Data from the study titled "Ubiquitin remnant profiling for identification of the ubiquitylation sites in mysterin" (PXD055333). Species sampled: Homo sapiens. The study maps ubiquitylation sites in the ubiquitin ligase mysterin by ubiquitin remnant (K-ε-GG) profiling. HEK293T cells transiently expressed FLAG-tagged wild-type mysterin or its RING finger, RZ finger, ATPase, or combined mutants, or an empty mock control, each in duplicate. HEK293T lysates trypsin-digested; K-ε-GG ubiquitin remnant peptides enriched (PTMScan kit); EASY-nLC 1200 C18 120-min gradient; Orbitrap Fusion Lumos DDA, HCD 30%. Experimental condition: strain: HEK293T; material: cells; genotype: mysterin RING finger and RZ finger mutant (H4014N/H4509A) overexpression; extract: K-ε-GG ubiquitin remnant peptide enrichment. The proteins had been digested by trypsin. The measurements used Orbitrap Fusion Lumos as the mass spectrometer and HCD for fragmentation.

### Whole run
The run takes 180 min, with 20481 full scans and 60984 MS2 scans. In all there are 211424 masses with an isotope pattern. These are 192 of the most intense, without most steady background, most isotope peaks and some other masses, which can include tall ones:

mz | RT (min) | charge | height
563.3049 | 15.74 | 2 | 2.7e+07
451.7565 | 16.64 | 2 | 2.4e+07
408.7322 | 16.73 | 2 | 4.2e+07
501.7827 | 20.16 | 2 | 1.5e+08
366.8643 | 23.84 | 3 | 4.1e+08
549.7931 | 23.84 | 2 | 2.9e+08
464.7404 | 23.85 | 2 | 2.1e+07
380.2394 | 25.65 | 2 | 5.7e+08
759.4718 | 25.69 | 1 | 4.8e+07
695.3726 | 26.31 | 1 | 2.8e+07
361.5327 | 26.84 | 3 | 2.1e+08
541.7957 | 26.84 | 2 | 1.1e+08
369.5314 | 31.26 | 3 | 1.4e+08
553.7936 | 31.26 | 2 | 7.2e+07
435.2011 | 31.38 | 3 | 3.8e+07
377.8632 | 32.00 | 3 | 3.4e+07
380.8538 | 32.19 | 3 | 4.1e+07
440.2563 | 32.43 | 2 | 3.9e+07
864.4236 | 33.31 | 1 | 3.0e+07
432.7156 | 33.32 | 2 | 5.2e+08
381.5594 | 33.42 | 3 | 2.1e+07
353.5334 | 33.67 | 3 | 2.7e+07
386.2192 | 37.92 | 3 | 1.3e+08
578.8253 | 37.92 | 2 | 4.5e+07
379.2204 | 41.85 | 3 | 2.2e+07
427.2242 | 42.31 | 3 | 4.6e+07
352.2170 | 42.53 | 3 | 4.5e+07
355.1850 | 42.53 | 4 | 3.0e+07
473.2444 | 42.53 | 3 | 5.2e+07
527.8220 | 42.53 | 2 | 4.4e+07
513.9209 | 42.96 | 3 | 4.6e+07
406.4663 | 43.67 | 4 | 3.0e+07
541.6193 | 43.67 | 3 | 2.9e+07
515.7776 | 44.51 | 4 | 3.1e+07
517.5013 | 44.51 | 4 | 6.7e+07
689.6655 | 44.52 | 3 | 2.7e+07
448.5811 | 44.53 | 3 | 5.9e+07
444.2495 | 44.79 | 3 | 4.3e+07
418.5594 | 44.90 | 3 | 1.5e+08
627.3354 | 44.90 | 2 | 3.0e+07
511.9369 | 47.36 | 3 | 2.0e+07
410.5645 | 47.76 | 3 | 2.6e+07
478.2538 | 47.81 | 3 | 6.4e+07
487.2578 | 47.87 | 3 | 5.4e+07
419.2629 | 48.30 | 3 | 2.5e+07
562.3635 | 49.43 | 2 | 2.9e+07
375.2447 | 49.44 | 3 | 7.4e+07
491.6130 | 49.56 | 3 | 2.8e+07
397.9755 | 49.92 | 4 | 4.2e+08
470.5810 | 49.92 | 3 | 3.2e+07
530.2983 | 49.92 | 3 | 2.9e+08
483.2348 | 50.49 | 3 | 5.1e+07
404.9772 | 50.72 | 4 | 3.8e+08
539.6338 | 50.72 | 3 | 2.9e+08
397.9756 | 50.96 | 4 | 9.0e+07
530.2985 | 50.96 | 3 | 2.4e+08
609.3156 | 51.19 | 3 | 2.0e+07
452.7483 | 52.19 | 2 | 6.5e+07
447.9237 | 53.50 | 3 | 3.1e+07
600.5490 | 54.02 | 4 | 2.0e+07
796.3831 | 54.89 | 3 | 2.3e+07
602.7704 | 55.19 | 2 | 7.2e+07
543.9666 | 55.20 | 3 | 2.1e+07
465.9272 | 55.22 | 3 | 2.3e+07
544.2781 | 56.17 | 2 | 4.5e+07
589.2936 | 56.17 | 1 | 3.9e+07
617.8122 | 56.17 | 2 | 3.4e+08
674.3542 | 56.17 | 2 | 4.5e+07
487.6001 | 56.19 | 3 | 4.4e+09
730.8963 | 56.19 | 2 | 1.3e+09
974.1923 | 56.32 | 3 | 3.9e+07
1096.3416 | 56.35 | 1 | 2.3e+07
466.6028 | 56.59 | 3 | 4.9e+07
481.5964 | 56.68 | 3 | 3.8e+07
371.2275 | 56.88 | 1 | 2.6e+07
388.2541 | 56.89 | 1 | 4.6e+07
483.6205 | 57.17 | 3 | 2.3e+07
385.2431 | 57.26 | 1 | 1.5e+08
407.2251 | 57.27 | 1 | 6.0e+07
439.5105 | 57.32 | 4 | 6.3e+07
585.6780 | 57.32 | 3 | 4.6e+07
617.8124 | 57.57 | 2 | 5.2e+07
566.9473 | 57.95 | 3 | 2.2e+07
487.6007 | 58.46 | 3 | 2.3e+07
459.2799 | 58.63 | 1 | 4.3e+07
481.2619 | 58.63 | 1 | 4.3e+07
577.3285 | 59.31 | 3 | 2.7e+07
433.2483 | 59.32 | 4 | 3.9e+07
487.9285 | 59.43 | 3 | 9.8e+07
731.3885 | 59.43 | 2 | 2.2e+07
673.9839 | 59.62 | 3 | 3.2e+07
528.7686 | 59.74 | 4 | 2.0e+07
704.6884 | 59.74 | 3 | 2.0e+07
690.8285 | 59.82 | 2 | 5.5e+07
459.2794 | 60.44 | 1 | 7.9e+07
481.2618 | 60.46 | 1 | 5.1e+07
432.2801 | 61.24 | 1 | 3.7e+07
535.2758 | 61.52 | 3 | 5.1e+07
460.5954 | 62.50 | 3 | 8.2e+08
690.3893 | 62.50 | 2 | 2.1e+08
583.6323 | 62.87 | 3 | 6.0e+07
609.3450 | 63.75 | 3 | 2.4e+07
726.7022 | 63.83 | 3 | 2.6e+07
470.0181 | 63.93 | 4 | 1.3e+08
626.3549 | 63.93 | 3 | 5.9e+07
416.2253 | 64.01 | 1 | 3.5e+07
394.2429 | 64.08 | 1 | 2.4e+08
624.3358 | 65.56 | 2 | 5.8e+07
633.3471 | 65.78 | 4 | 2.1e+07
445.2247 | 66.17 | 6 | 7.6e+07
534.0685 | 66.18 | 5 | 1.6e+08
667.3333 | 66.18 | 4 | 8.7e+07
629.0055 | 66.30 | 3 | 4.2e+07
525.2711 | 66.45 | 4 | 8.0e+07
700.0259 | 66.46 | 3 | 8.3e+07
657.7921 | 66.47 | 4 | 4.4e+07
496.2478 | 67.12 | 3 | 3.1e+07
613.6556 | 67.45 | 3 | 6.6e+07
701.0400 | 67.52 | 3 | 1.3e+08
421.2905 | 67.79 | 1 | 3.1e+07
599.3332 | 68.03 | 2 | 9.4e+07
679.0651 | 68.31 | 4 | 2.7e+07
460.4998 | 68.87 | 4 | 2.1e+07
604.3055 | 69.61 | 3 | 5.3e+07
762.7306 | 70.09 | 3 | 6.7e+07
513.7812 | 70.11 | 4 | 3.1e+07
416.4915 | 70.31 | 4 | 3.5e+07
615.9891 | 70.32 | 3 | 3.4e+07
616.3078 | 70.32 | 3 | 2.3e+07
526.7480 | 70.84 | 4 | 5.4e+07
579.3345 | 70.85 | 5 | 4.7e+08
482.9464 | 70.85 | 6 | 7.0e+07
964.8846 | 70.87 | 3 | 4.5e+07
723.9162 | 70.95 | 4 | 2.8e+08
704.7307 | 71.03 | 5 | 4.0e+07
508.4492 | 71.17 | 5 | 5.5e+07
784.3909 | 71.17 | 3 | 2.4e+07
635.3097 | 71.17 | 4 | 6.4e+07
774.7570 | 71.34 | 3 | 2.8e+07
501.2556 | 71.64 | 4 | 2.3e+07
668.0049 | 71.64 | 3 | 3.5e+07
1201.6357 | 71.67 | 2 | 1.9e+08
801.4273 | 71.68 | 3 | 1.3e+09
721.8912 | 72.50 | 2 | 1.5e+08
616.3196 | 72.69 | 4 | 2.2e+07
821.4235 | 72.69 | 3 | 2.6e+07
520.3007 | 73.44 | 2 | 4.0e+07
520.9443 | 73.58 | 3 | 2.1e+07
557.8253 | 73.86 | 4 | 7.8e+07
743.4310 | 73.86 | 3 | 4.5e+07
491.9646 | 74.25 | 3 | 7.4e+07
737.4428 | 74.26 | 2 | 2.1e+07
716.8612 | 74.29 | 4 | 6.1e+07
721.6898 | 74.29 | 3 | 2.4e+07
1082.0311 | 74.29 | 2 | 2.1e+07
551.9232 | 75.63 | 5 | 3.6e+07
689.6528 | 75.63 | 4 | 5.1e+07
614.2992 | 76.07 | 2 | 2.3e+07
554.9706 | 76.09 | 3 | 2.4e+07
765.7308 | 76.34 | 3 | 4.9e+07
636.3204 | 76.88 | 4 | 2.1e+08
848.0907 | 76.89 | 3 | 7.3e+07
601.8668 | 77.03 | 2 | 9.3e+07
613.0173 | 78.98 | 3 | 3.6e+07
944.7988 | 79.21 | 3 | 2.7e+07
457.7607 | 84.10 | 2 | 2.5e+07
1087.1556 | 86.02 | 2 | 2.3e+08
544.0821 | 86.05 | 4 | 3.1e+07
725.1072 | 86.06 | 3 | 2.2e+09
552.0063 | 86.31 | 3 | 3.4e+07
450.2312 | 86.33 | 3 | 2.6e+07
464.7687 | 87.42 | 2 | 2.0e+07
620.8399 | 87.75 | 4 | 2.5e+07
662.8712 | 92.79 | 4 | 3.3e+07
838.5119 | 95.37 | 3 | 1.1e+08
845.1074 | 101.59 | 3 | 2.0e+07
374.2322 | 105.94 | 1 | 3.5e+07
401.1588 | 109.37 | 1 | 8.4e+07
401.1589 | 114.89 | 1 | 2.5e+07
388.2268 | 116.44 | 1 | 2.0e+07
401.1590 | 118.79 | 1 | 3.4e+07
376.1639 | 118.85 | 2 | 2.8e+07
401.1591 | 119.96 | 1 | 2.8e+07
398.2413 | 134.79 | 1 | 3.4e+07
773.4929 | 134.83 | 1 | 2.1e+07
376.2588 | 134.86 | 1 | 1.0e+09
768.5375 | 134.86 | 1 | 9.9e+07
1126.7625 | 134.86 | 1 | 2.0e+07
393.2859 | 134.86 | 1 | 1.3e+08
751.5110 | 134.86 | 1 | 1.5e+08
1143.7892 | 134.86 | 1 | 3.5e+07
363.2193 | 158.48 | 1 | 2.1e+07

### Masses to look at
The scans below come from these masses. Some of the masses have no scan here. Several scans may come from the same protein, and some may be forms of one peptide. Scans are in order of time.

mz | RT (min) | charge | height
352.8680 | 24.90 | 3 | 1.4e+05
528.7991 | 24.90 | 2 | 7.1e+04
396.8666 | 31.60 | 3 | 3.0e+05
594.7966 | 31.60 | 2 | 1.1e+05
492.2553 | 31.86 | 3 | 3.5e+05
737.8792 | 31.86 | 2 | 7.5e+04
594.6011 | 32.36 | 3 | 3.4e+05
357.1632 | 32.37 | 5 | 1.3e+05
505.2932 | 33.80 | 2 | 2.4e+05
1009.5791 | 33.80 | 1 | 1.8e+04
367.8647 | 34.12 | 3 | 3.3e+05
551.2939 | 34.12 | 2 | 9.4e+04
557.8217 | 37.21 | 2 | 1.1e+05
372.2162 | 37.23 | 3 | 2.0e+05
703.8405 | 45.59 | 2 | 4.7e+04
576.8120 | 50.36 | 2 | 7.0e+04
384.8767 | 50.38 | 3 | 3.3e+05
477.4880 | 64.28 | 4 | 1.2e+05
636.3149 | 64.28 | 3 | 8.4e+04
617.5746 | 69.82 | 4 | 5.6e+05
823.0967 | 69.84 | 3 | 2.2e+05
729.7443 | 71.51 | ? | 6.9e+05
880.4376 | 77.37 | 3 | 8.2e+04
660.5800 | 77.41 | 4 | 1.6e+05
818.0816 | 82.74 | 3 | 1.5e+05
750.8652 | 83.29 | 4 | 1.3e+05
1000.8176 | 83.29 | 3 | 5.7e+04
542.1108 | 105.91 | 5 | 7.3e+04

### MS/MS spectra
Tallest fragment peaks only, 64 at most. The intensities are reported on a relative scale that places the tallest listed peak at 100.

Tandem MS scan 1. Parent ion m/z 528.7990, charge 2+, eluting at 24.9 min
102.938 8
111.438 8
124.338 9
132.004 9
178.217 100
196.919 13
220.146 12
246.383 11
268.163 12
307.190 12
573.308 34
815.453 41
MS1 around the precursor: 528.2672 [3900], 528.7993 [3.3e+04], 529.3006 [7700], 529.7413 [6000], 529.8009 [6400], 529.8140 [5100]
Identified fragments: 573.308 -> y(6) | 815.453 -> y(7) +K(gg)
Possible peptides: {"IQK(gg)AGGNVR": "strong"}
Source protein: Integrin-linked kinase-associated serine/threonine phosphatase 2C (ILKAP, Q9H0C8)

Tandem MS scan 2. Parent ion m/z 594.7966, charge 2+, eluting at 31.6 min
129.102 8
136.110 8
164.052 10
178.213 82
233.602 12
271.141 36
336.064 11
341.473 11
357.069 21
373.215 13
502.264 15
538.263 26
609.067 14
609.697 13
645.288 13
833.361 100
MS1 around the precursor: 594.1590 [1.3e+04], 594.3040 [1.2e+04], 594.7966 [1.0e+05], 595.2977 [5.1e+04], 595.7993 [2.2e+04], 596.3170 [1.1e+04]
Identified fragments: 373.215 -> y(3) +PTR | 502.264 -> y(4) +E | 833.361 -> y(7) +SED | 538.263 -> y(8)++ +K(gg)
Possible peptides: {"LK(gg)SEDEPTR": "very strong"}
Source protein: Transportin-1 (TNPO1, Q92973) (or a close relative)

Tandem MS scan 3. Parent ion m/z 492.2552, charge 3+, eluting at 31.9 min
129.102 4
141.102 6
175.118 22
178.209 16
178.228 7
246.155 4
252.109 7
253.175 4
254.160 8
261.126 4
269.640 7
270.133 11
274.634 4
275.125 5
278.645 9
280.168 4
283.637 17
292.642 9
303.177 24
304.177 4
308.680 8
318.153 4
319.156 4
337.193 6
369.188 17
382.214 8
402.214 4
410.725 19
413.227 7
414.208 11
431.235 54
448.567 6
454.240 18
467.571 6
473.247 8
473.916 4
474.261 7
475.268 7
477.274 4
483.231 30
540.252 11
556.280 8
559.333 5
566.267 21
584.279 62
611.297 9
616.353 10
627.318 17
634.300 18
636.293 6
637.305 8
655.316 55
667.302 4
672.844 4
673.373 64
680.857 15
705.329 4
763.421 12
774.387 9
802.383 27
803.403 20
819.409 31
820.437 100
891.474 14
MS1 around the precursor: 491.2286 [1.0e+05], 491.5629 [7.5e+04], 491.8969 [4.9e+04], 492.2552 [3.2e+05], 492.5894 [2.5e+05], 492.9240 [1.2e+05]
Identified fragments: 175.118 -> y(1) +R | 303.177 -> y(2) +Q | 431.235 -> y(3) +Q | 673.373 -> y(4) +K(gg) | 337.193 -> y(4)++ | 820.437 -> y(5) +F | 410.725 -> y(5)++ | 891.474 -> y(6) +A | 611.297 -> y(9)++ +DNT | 254.160 -> b(2) +RP | 369.188 -> b(3) +D | 483.231 -> b(4) +N | 584.279 -> b(5) +T | 292.642 -> b(5)++ | 655.316 -> b(6) +A | 802.383 -> b(7) +F | 413.227 -> y(3)-H2O | 414.208 -> y(3)-NH3 | 402.214 -> y(5)-NH3++ | 566.267 -> b(5)-H2O | 283.637 -> b(5)-H2O++ | 637.305 -> b(6)-H2O | 319.156 -> b(6)-H2O++ | 556.280 -> a(5) | 627.318 -> a(6) | 774.387 -> a(7)
Possible peptides: {"RPDNTAFK(gg)QQR": "very strong"}
Source protein: Cell cycle control protein 50A (TMEM30A, Q9NV96)

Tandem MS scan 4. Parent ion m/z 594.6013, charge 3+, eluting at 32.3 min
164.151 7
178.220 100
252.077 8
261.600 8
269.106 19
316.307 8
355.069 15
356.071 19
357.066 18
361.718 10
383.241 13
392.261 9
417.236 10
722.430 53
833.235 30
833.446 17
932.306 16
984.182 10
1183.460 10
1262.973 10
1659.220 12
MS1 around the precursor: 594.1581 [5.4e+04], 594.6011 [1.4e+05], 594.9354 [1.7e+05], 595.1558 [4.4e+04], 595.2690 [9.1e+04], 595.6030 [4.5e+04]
Identified fragments: 383.241 -> y(3) +HVK | 722.430 -> y(5) +PK(gg) | 361.718 -> y(5)++ | 269.106 -> b(2) +MH | 833.235 -> b(6) | 932.306 -> b(7) +V | 417.236 -> y(6)-NH3++
Possible peptides: {"MHC(cam)C(cam)DEVQPK(gg)HVK": "strong"}
Source protein: DNA replication licensing factor MCM6 (MCM6, Q14566)

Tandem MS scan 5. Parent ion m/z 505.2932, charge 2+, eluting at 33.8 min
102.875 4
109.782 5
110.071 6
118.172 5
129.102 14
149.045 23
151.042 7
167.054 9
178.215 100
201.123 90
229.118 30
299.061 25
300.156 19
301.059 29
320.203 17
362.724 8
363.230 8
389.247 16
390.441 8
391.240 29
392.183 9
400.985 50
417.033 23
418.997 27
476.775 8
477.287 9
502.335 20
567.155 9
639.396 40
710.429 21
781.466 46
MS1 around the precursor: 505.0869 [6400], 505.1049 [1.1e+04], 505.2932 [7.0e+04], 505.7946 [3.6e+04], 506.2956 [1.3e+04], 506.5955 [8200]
Identified fragments: 389.247 -> y(2) +K(gg)K | 502.335 -> y(3) +I | 639.396 -> y(4) +H | 320.203 -> y(4)++ | 710.429 -> y(5) +A | 781.466 -> y(6) +A | 391.240 -> y(6)++ | 229.118 -> b(2) +DI | 300.156 -> b(3) +A | 129.102 -> y(1)-H2O | 201.123 -> a(2) | 110.071 -> Imm-H
Possible peptides: {"DIAAHIK(gg)K": "strong", "DIAAHIKK(gg)": "very weak"}
Same sequence; the site is what is uncertain.
Source protein: Dynein light chain 1, cytoplasmic (DYNLL1, P63167)

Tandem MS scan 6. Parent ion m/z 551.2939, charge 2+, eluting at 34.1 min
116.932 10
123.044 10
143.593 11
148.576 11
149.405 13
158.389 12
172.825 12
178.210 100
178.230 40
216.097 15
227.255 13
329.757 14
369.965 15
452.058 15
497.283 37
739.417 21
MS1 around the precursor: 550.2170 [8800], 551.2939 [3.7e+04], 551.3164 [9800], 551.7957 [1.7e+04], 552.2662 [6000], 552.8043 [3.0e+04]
Identified fragments: 497.283 -> y(5) | 739.417 -> y(6) +K(gg) | 216.097 -> b(2) +SQ
Possible peptides: {"SQFK(gg)GPAPR": "strong"}
Source protein: Actin-related protein 2/3 complex subunit 3 (ARPC3, O15145)

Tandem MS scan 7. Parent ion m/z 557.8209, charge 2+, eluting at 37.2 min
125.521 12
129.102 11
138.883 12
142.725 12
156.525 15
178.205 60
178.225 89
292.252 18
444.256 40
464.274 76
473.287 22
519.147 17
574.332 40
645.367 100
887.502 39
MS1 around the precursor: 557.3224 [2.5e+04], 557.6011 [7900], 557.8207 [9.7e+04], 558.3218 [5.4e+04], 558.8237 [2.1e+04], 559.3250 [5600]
Identified fragments: 473.287 -> y(4) | 574.332 -> y(5) +T | 645.367 -> y(6) +A | 887.502 -> y(7) +K(gg) | 444.256 -> y(7)++
Possible peptides: {"AGVK(gg)ATLNAR": "strong"}
Source protein: DNA replication licensing factor MCM6 (MCM6, Q14566)

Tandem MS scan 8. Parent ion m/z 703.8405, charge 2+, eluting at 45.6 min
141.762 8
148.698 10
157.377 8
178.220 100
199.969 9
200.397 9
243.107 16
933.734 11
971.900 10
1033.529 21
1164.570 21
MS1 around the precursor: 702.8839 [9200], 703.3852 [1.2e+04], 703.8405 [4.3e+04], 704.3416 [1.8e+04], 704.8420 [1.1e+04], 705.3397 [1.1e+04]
Identified fragments: 1033.529 -> y(7) | 1164.570 -> y(8) +M | 243.107 -> b(2) +NQ
Possible peptides: {"NQMTVK(gg)EWEK": "weak", "NQMTVKEWEK(gg)": "very weak"}
Same sequence; the site is what is uncertain.
Source protein: DNA replication licensing factor MCM6 (MCM6, Q14566), if the peptide is right

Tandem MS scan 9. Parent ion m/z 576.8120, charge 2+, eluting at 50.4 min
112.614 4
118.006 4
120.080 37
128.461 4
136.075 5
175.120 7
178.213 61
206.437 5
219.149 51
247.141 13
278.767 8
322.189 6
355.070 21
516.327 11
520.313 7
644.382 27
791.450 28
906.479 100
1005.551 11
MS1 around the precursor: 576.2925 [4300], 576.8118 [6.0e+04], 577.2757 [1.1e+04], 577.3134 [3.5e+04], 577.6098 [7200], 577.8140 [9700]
Identified fragments: 175.120 -> y(1) +R | 516.327 -> y(3) +K(gg)V | 644.382 -> y(4) +Q | 791.450 -> y(5) +F | 906.479 -> y(6) +D | 1005.551 -> y(7) +V | 247.141 -> b(2) +FV | 219.149 -> a(2) | 120.080 -> Imm-F
Possible peptides: {"FVDFQK(gg)VR": "very strong"}
Source protein: DNA replication licensing factor MCM6 (MCM6, Q14566)

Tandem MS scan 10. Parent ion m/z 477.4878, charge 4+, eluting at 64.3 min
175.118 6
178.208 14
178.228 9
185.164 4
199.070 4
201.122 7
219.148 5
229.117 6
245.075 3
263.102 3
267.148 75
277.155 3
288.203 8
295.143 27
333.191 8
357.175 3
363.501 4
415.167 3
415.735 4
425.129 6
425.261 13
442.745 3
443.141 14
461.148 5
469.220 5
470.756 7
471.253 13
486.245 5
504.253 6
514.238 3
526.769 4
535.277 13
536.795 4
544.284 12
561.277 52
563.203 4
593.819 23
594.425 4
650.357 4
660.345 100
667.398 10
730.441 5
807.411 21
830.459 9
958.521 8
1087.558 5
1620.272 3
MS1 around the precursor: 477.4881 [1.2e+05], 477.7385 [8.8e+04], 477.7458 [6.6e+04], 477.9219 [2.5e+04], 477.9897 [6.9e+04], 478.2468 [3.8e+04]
Identified fragments: 175.118 -> y(1) +R | 288.203 -> y(2) +L | 425.261 -> y(3) +H | 667.398 -> y(4) +K(gg) | 830.459 -> y(5) +Y | 415.735 -> y(5)++ | 958.521 -> y(6) +Q | 1087.558 -> y(7) +E | 544.284 -> y(7)++ | 593.819 -> y(8)++ +V | 650.357 -> y(9)++ +I | 461.148 -> b(4) | 471.253 -> y(6)-NH3++ | 535.277 -> y(7)-H2O++ | 199.070 -> b(2)-H2O | 443.141 -> b(4)-H2O | 357.175 -> int. VEQ
Possible peptides: {"ESEDFIVEQYK(gg)HLR": "very strong"}
Source protein: DNA replication licensing factor MCM6 (MCM6, Q14566)

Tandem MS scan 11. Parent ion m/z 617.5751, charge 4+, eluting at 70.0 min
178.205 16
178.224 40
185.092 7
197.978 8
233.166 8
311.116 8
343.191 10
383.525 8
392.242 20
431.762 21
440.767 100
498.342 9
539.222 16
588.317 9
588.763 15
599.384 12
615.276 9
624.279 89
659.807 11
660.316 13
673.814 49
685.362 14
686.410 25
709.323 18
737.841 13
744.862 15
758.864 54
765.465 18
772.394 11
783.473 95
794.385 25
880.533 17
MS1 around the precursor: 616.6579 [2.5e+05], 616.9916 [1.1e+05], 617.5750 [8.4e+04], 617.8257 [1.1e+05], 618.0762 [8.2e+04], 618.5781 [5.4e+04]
Identified fragments: 498.342 -> y(4) | 599.384 -> y(5) +T | 686.410 -> y(6) +S | 783.473 -> y(7) +P | 392.242 -> y(7)++ | 880.533 -> y(8) +P | 440.767 -> y(8)++ | 794.385 -> b(13)++ | 765.465 -> y(7)-H2O | 431.762 -> y(8)-H2O++ | 185.092 -> int. PS
Possible peptides: {"M(ox)HK(gg)EEHEVAVLGPPPSTILPR": "strong"}
Source protein: Interferon-induced transmembrane protein 1 (IFITM1, P13164)

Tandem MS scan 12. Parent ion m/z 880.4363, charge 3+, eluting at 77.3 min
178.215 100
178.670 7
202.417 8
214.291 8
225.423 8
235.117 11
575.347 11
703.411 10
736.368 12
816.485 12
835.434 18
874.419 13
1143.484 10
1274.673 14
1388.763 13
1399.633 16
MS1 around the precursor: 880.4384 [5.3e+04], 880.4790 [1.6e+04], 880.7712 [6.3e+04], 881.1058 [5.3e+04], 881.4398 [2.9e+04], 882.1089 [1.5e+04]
Identified fragments: 575.347 -> y(4) | 703.411 -> y(5) +Q | 816.485 -> y(6) +I | 1274.673 -> y(10) | 235.117 -> b(2) +HP | 736.368 -> b(7) | 835.434 -> b(8) +V | 874.419 -> parent-H2O+++
Possible peptides: {"HPSVESVVQC(cam)EIDEDVIQVSK(gg)K": "strong"}
Source protein: Spermidine synthase (SRM, P19623)

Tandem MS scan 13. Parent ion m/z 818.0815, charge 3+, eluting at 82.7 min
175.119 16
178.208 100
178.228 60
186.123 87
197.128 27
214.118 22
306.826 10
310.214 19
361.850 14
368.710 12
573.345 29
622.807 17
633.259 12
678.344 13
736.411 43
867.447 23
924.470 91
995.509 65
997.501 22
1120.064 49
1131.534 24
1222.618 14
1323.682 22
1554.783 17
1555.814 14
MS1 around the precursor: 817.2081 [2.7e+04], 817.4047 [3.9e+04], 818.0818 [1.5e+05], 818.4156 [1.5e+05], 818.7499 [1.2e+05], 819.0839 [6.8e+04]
Identified fragments: 175.119 -> y(1) +R | 573.345 -> y(4) +GK(gg)V | 736.411 -> y(5) +Y | 368.710 -> y(5)++ | 867.447 -> y(6) +M | 924.470 -> y(7) +G | 995.509 -> y(8) +A | 1222.618 -> y(10) +NL | 1323.682 -> y(11) +T | 1120.064 -> y(19)++ | 214.118 -> b(2) +NV | 186.123 -> a(2) | 197.128 -> int. VP | 310.214 -> int. PVL
Possible peptides: {"NVPVLFNDTETNLAGMYGK(gg)VR": "strong"}
Source protein: Golgin subfamily A member 5 (GOLGA5, Q8TBA6)

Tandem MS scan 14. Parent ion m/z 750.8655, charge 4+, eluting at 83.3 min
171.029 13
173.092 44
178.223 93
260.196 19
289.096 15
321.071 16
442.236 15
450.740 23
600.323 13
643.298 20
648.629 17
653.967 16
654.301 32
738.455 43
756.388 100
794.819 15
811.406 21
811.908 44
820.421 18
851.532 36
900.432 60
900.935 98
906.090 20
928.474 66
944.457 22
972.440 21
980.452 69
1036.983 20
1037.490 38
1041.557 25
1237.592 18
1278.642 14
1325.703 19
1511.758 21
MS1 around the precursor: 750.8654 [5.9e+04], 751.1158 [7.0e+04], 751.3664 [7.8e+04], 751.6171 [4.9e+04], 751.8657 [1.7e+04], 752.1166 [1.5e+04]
Identified fragments: 260.196 -> y(2) +IK | 738.455 -> y(6) | 851.532 -> y(7) +L | 1325.703 -> y(10) +C(cam)QW | 1511.758 -> y(12) +GE | 756.388 -> y(12)++ | 820.421 -> y(13)++ +Q | 900.432 -> y(14)++ +C(cam) | 980.452 -> y(15)++ +C(cam) | 653.967 -> y(15)+++ | 1036.983 -> y(16)++ +L | 173.092 -> b(2) +TA | 928.474 -> b(8) | 1041.557 -> b(9) +L | 811.908 -> y(13)-NH3++ | 811.406 -> b(7)-H2O | 289.096 -> int. C(cam)Q | 321.071 -> int. C(cam)C(cam) | 654.301 -> y(15)+++ iso1 | 900.935 -> y(14)++ iso1 | 1037.490 -> y(16)++ iso1
Possible peptides: {"TALK(gg)EDGVLC(cam)C(cam)QGEC(cam)QWLHLDLIK": "strong"}
Source protein: Spermidine synthase (SRM, P19623)

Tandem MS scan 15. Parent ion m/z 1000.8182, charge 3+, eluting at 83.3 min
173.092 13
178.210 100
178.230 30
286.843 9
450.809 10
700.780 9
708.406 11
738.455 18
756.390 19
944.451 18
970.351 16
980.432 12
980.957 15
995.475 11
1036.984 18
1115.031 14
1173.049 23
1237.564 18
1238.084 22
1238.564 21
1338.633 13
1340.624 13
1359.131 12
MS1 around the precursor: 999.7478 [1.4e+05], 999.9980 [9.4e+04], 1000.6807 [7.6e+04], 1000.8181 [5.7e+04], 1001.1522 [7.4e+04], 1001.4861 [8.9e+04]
Same neutral mass as scan 14, in a different charge state and at about the same time. Recurring here: that scan's b(2), y(6), y(12)++, y(15)++ and y(16)++.
Identified fragments: 738.455 -> y(6) | 756.390 -> y(12)++ | 980.432 -> y(15)++ +C(cam)C(cam)Q | 1036.984 -> y(16)++ +L | 1115.031 -> y(18)++ +GV | 173.092 -> b(2) +TA
Possible peptides: {"TALK(gg)EDGVLC(cam)C(cam)QGEC(cam)QWLHLDLIK": "strong"}
Source protein: Spermidine synthase (SRM, P19623)

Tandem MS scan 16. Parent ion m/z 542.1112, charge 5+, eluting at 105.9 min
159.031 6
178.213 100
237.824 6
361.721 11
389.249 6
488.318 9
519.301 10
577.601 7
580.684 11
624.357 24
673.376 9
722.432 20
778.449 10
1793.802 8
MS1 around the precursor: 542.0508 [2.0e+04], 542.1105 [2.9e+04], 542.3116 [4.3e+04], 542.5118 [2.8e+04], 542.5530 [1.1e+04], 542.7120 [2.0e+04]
Identified fragments: 389.249 -> y(3) +TIR | 488.318 -> y(4) +V | 722.432 -> y(6) +PH | 361.721 -> y(6)++ | 778.449 -> y(20)+++
Possible peptides: {"FPETYHHVLHSLLLAIIPHVTIR": "weak"}
Source protein: Dedicator of cytokinesis protein 11 (DOCK11, Q5JSL3), if the peptide is right

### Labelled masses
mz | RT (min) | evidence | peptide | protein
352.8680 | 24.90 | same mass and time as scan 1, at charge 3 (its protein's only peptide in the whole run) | IQK(gg)AGGNVR | ILKAP (rests on one peptide)
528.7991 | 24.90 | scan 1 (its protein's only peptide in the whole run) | IQK(gg)AGGNVR | ILKAP (rests on one peptide)
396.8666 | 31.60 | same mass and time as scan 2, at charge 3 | LK(gg)SEDEPTR | TNPO1 (or a close relative)
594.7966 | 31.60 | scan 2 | LK(gg)SEDEPTR | TNPO1 (or a close relative)
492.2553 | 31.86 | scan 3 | RPDNTAFK(gg)QQR | TMEM30A
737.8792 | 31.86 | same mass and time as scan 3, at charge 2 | RPDNTAFK(gg)QQR | TMEM30A
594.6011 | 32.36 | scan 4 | MHC(cam)C(cam)DEVQPK(gg)HVK | MCM6
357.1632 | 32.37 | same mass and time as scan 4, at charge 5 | MHC(cam)C(cam)DEVQPK(gg)HVK | MCM6
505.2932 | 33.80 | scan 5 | DIAAHIK(gg)K (site uncertain) | DYNLL1
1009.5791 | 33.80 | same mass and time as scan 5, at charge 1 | DIAAHIK(gg)K (site uncertain) | DYNLL1
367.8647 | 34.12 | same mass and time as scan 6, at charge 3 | SQFK(gg)GPAPR | ARPC3
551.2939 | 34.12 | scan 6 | SQFK(gg)GPAPR | ARPC3
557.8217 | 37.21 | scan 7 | AGVK(gg)ATLNAR | MCM6
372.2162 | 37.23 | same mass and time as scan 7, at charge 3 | AGVK(gg)ATLNAR | MCM6
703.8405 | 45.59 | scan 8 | NQMTVK(gg)EWEK (only a guess) | MCM6, if the peptide is right
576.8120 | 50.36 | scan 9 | FVDFQK(gg)VR | MCM6
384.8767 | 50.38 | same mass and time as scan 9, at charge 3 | FVDFQK(gg)VR | MCM6
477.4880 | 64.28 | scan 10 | ESEDFIVEQYK(gg)HLR | MCM6
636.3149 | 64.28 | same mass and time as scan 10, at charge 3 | ESEDFIVEQYK(gg)HLR | MCM6
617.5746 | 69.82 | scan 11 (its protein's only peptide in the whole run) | M(ox)HK(gg)EEHEVAVLGPPPSTILPR | IFITM1 (rests on one peptide)
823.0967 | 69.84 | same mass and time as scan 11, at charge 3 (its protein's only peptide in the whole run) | M(ox)HK(gg)EEHEVAVLGPPPSTILPR | IFITM1 (rests on one peptide)
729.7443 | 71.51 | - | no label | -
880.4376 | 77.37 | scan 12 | HPSVESVVQC(cam)EIDEDVIQVSK(gg)K | SRM
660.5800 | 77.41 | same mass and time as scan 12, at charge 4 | HPSVESVVQC(cam)EIDEDVIQVSK(gg)K | SRM
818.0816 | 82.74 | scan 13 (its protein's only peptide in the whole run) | NVPVLFNDTETNLAGMYGK(gg)VR | GOLGA5 (rests on one peptide)
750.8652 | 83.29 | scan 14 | TALK(gg)EDGVLC(cam)C(cam)QGEC(cam)QWLHLDLIK | SRM
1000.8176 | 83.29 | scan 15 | TALK(gg)EDGVLC(cam)C(cam)QGEC(cam)QWLHLDLIK | SRM
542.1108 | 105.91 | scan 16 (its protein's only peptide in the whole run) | FPETYHHVLHSLLLAIIPHVTIR (uncertain) | DOCK11, if the peptide is right (rests on one peptide)

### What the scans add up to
- Scans 4, 7, 9 and 10: 4 peptides of DNA replication licensing factor MCM6 (MCM6, Q14566). These scans cover residues 200-207, 487-496, 589-602 and 634-646 of its 821 residues. Scan 8 may belong here too.
- Scans 12, 14 and 15: 2 peptides of Spermidine synthase (SRM, P19623). These scans cover residues 114-135 and 195-218 of its 302 residues.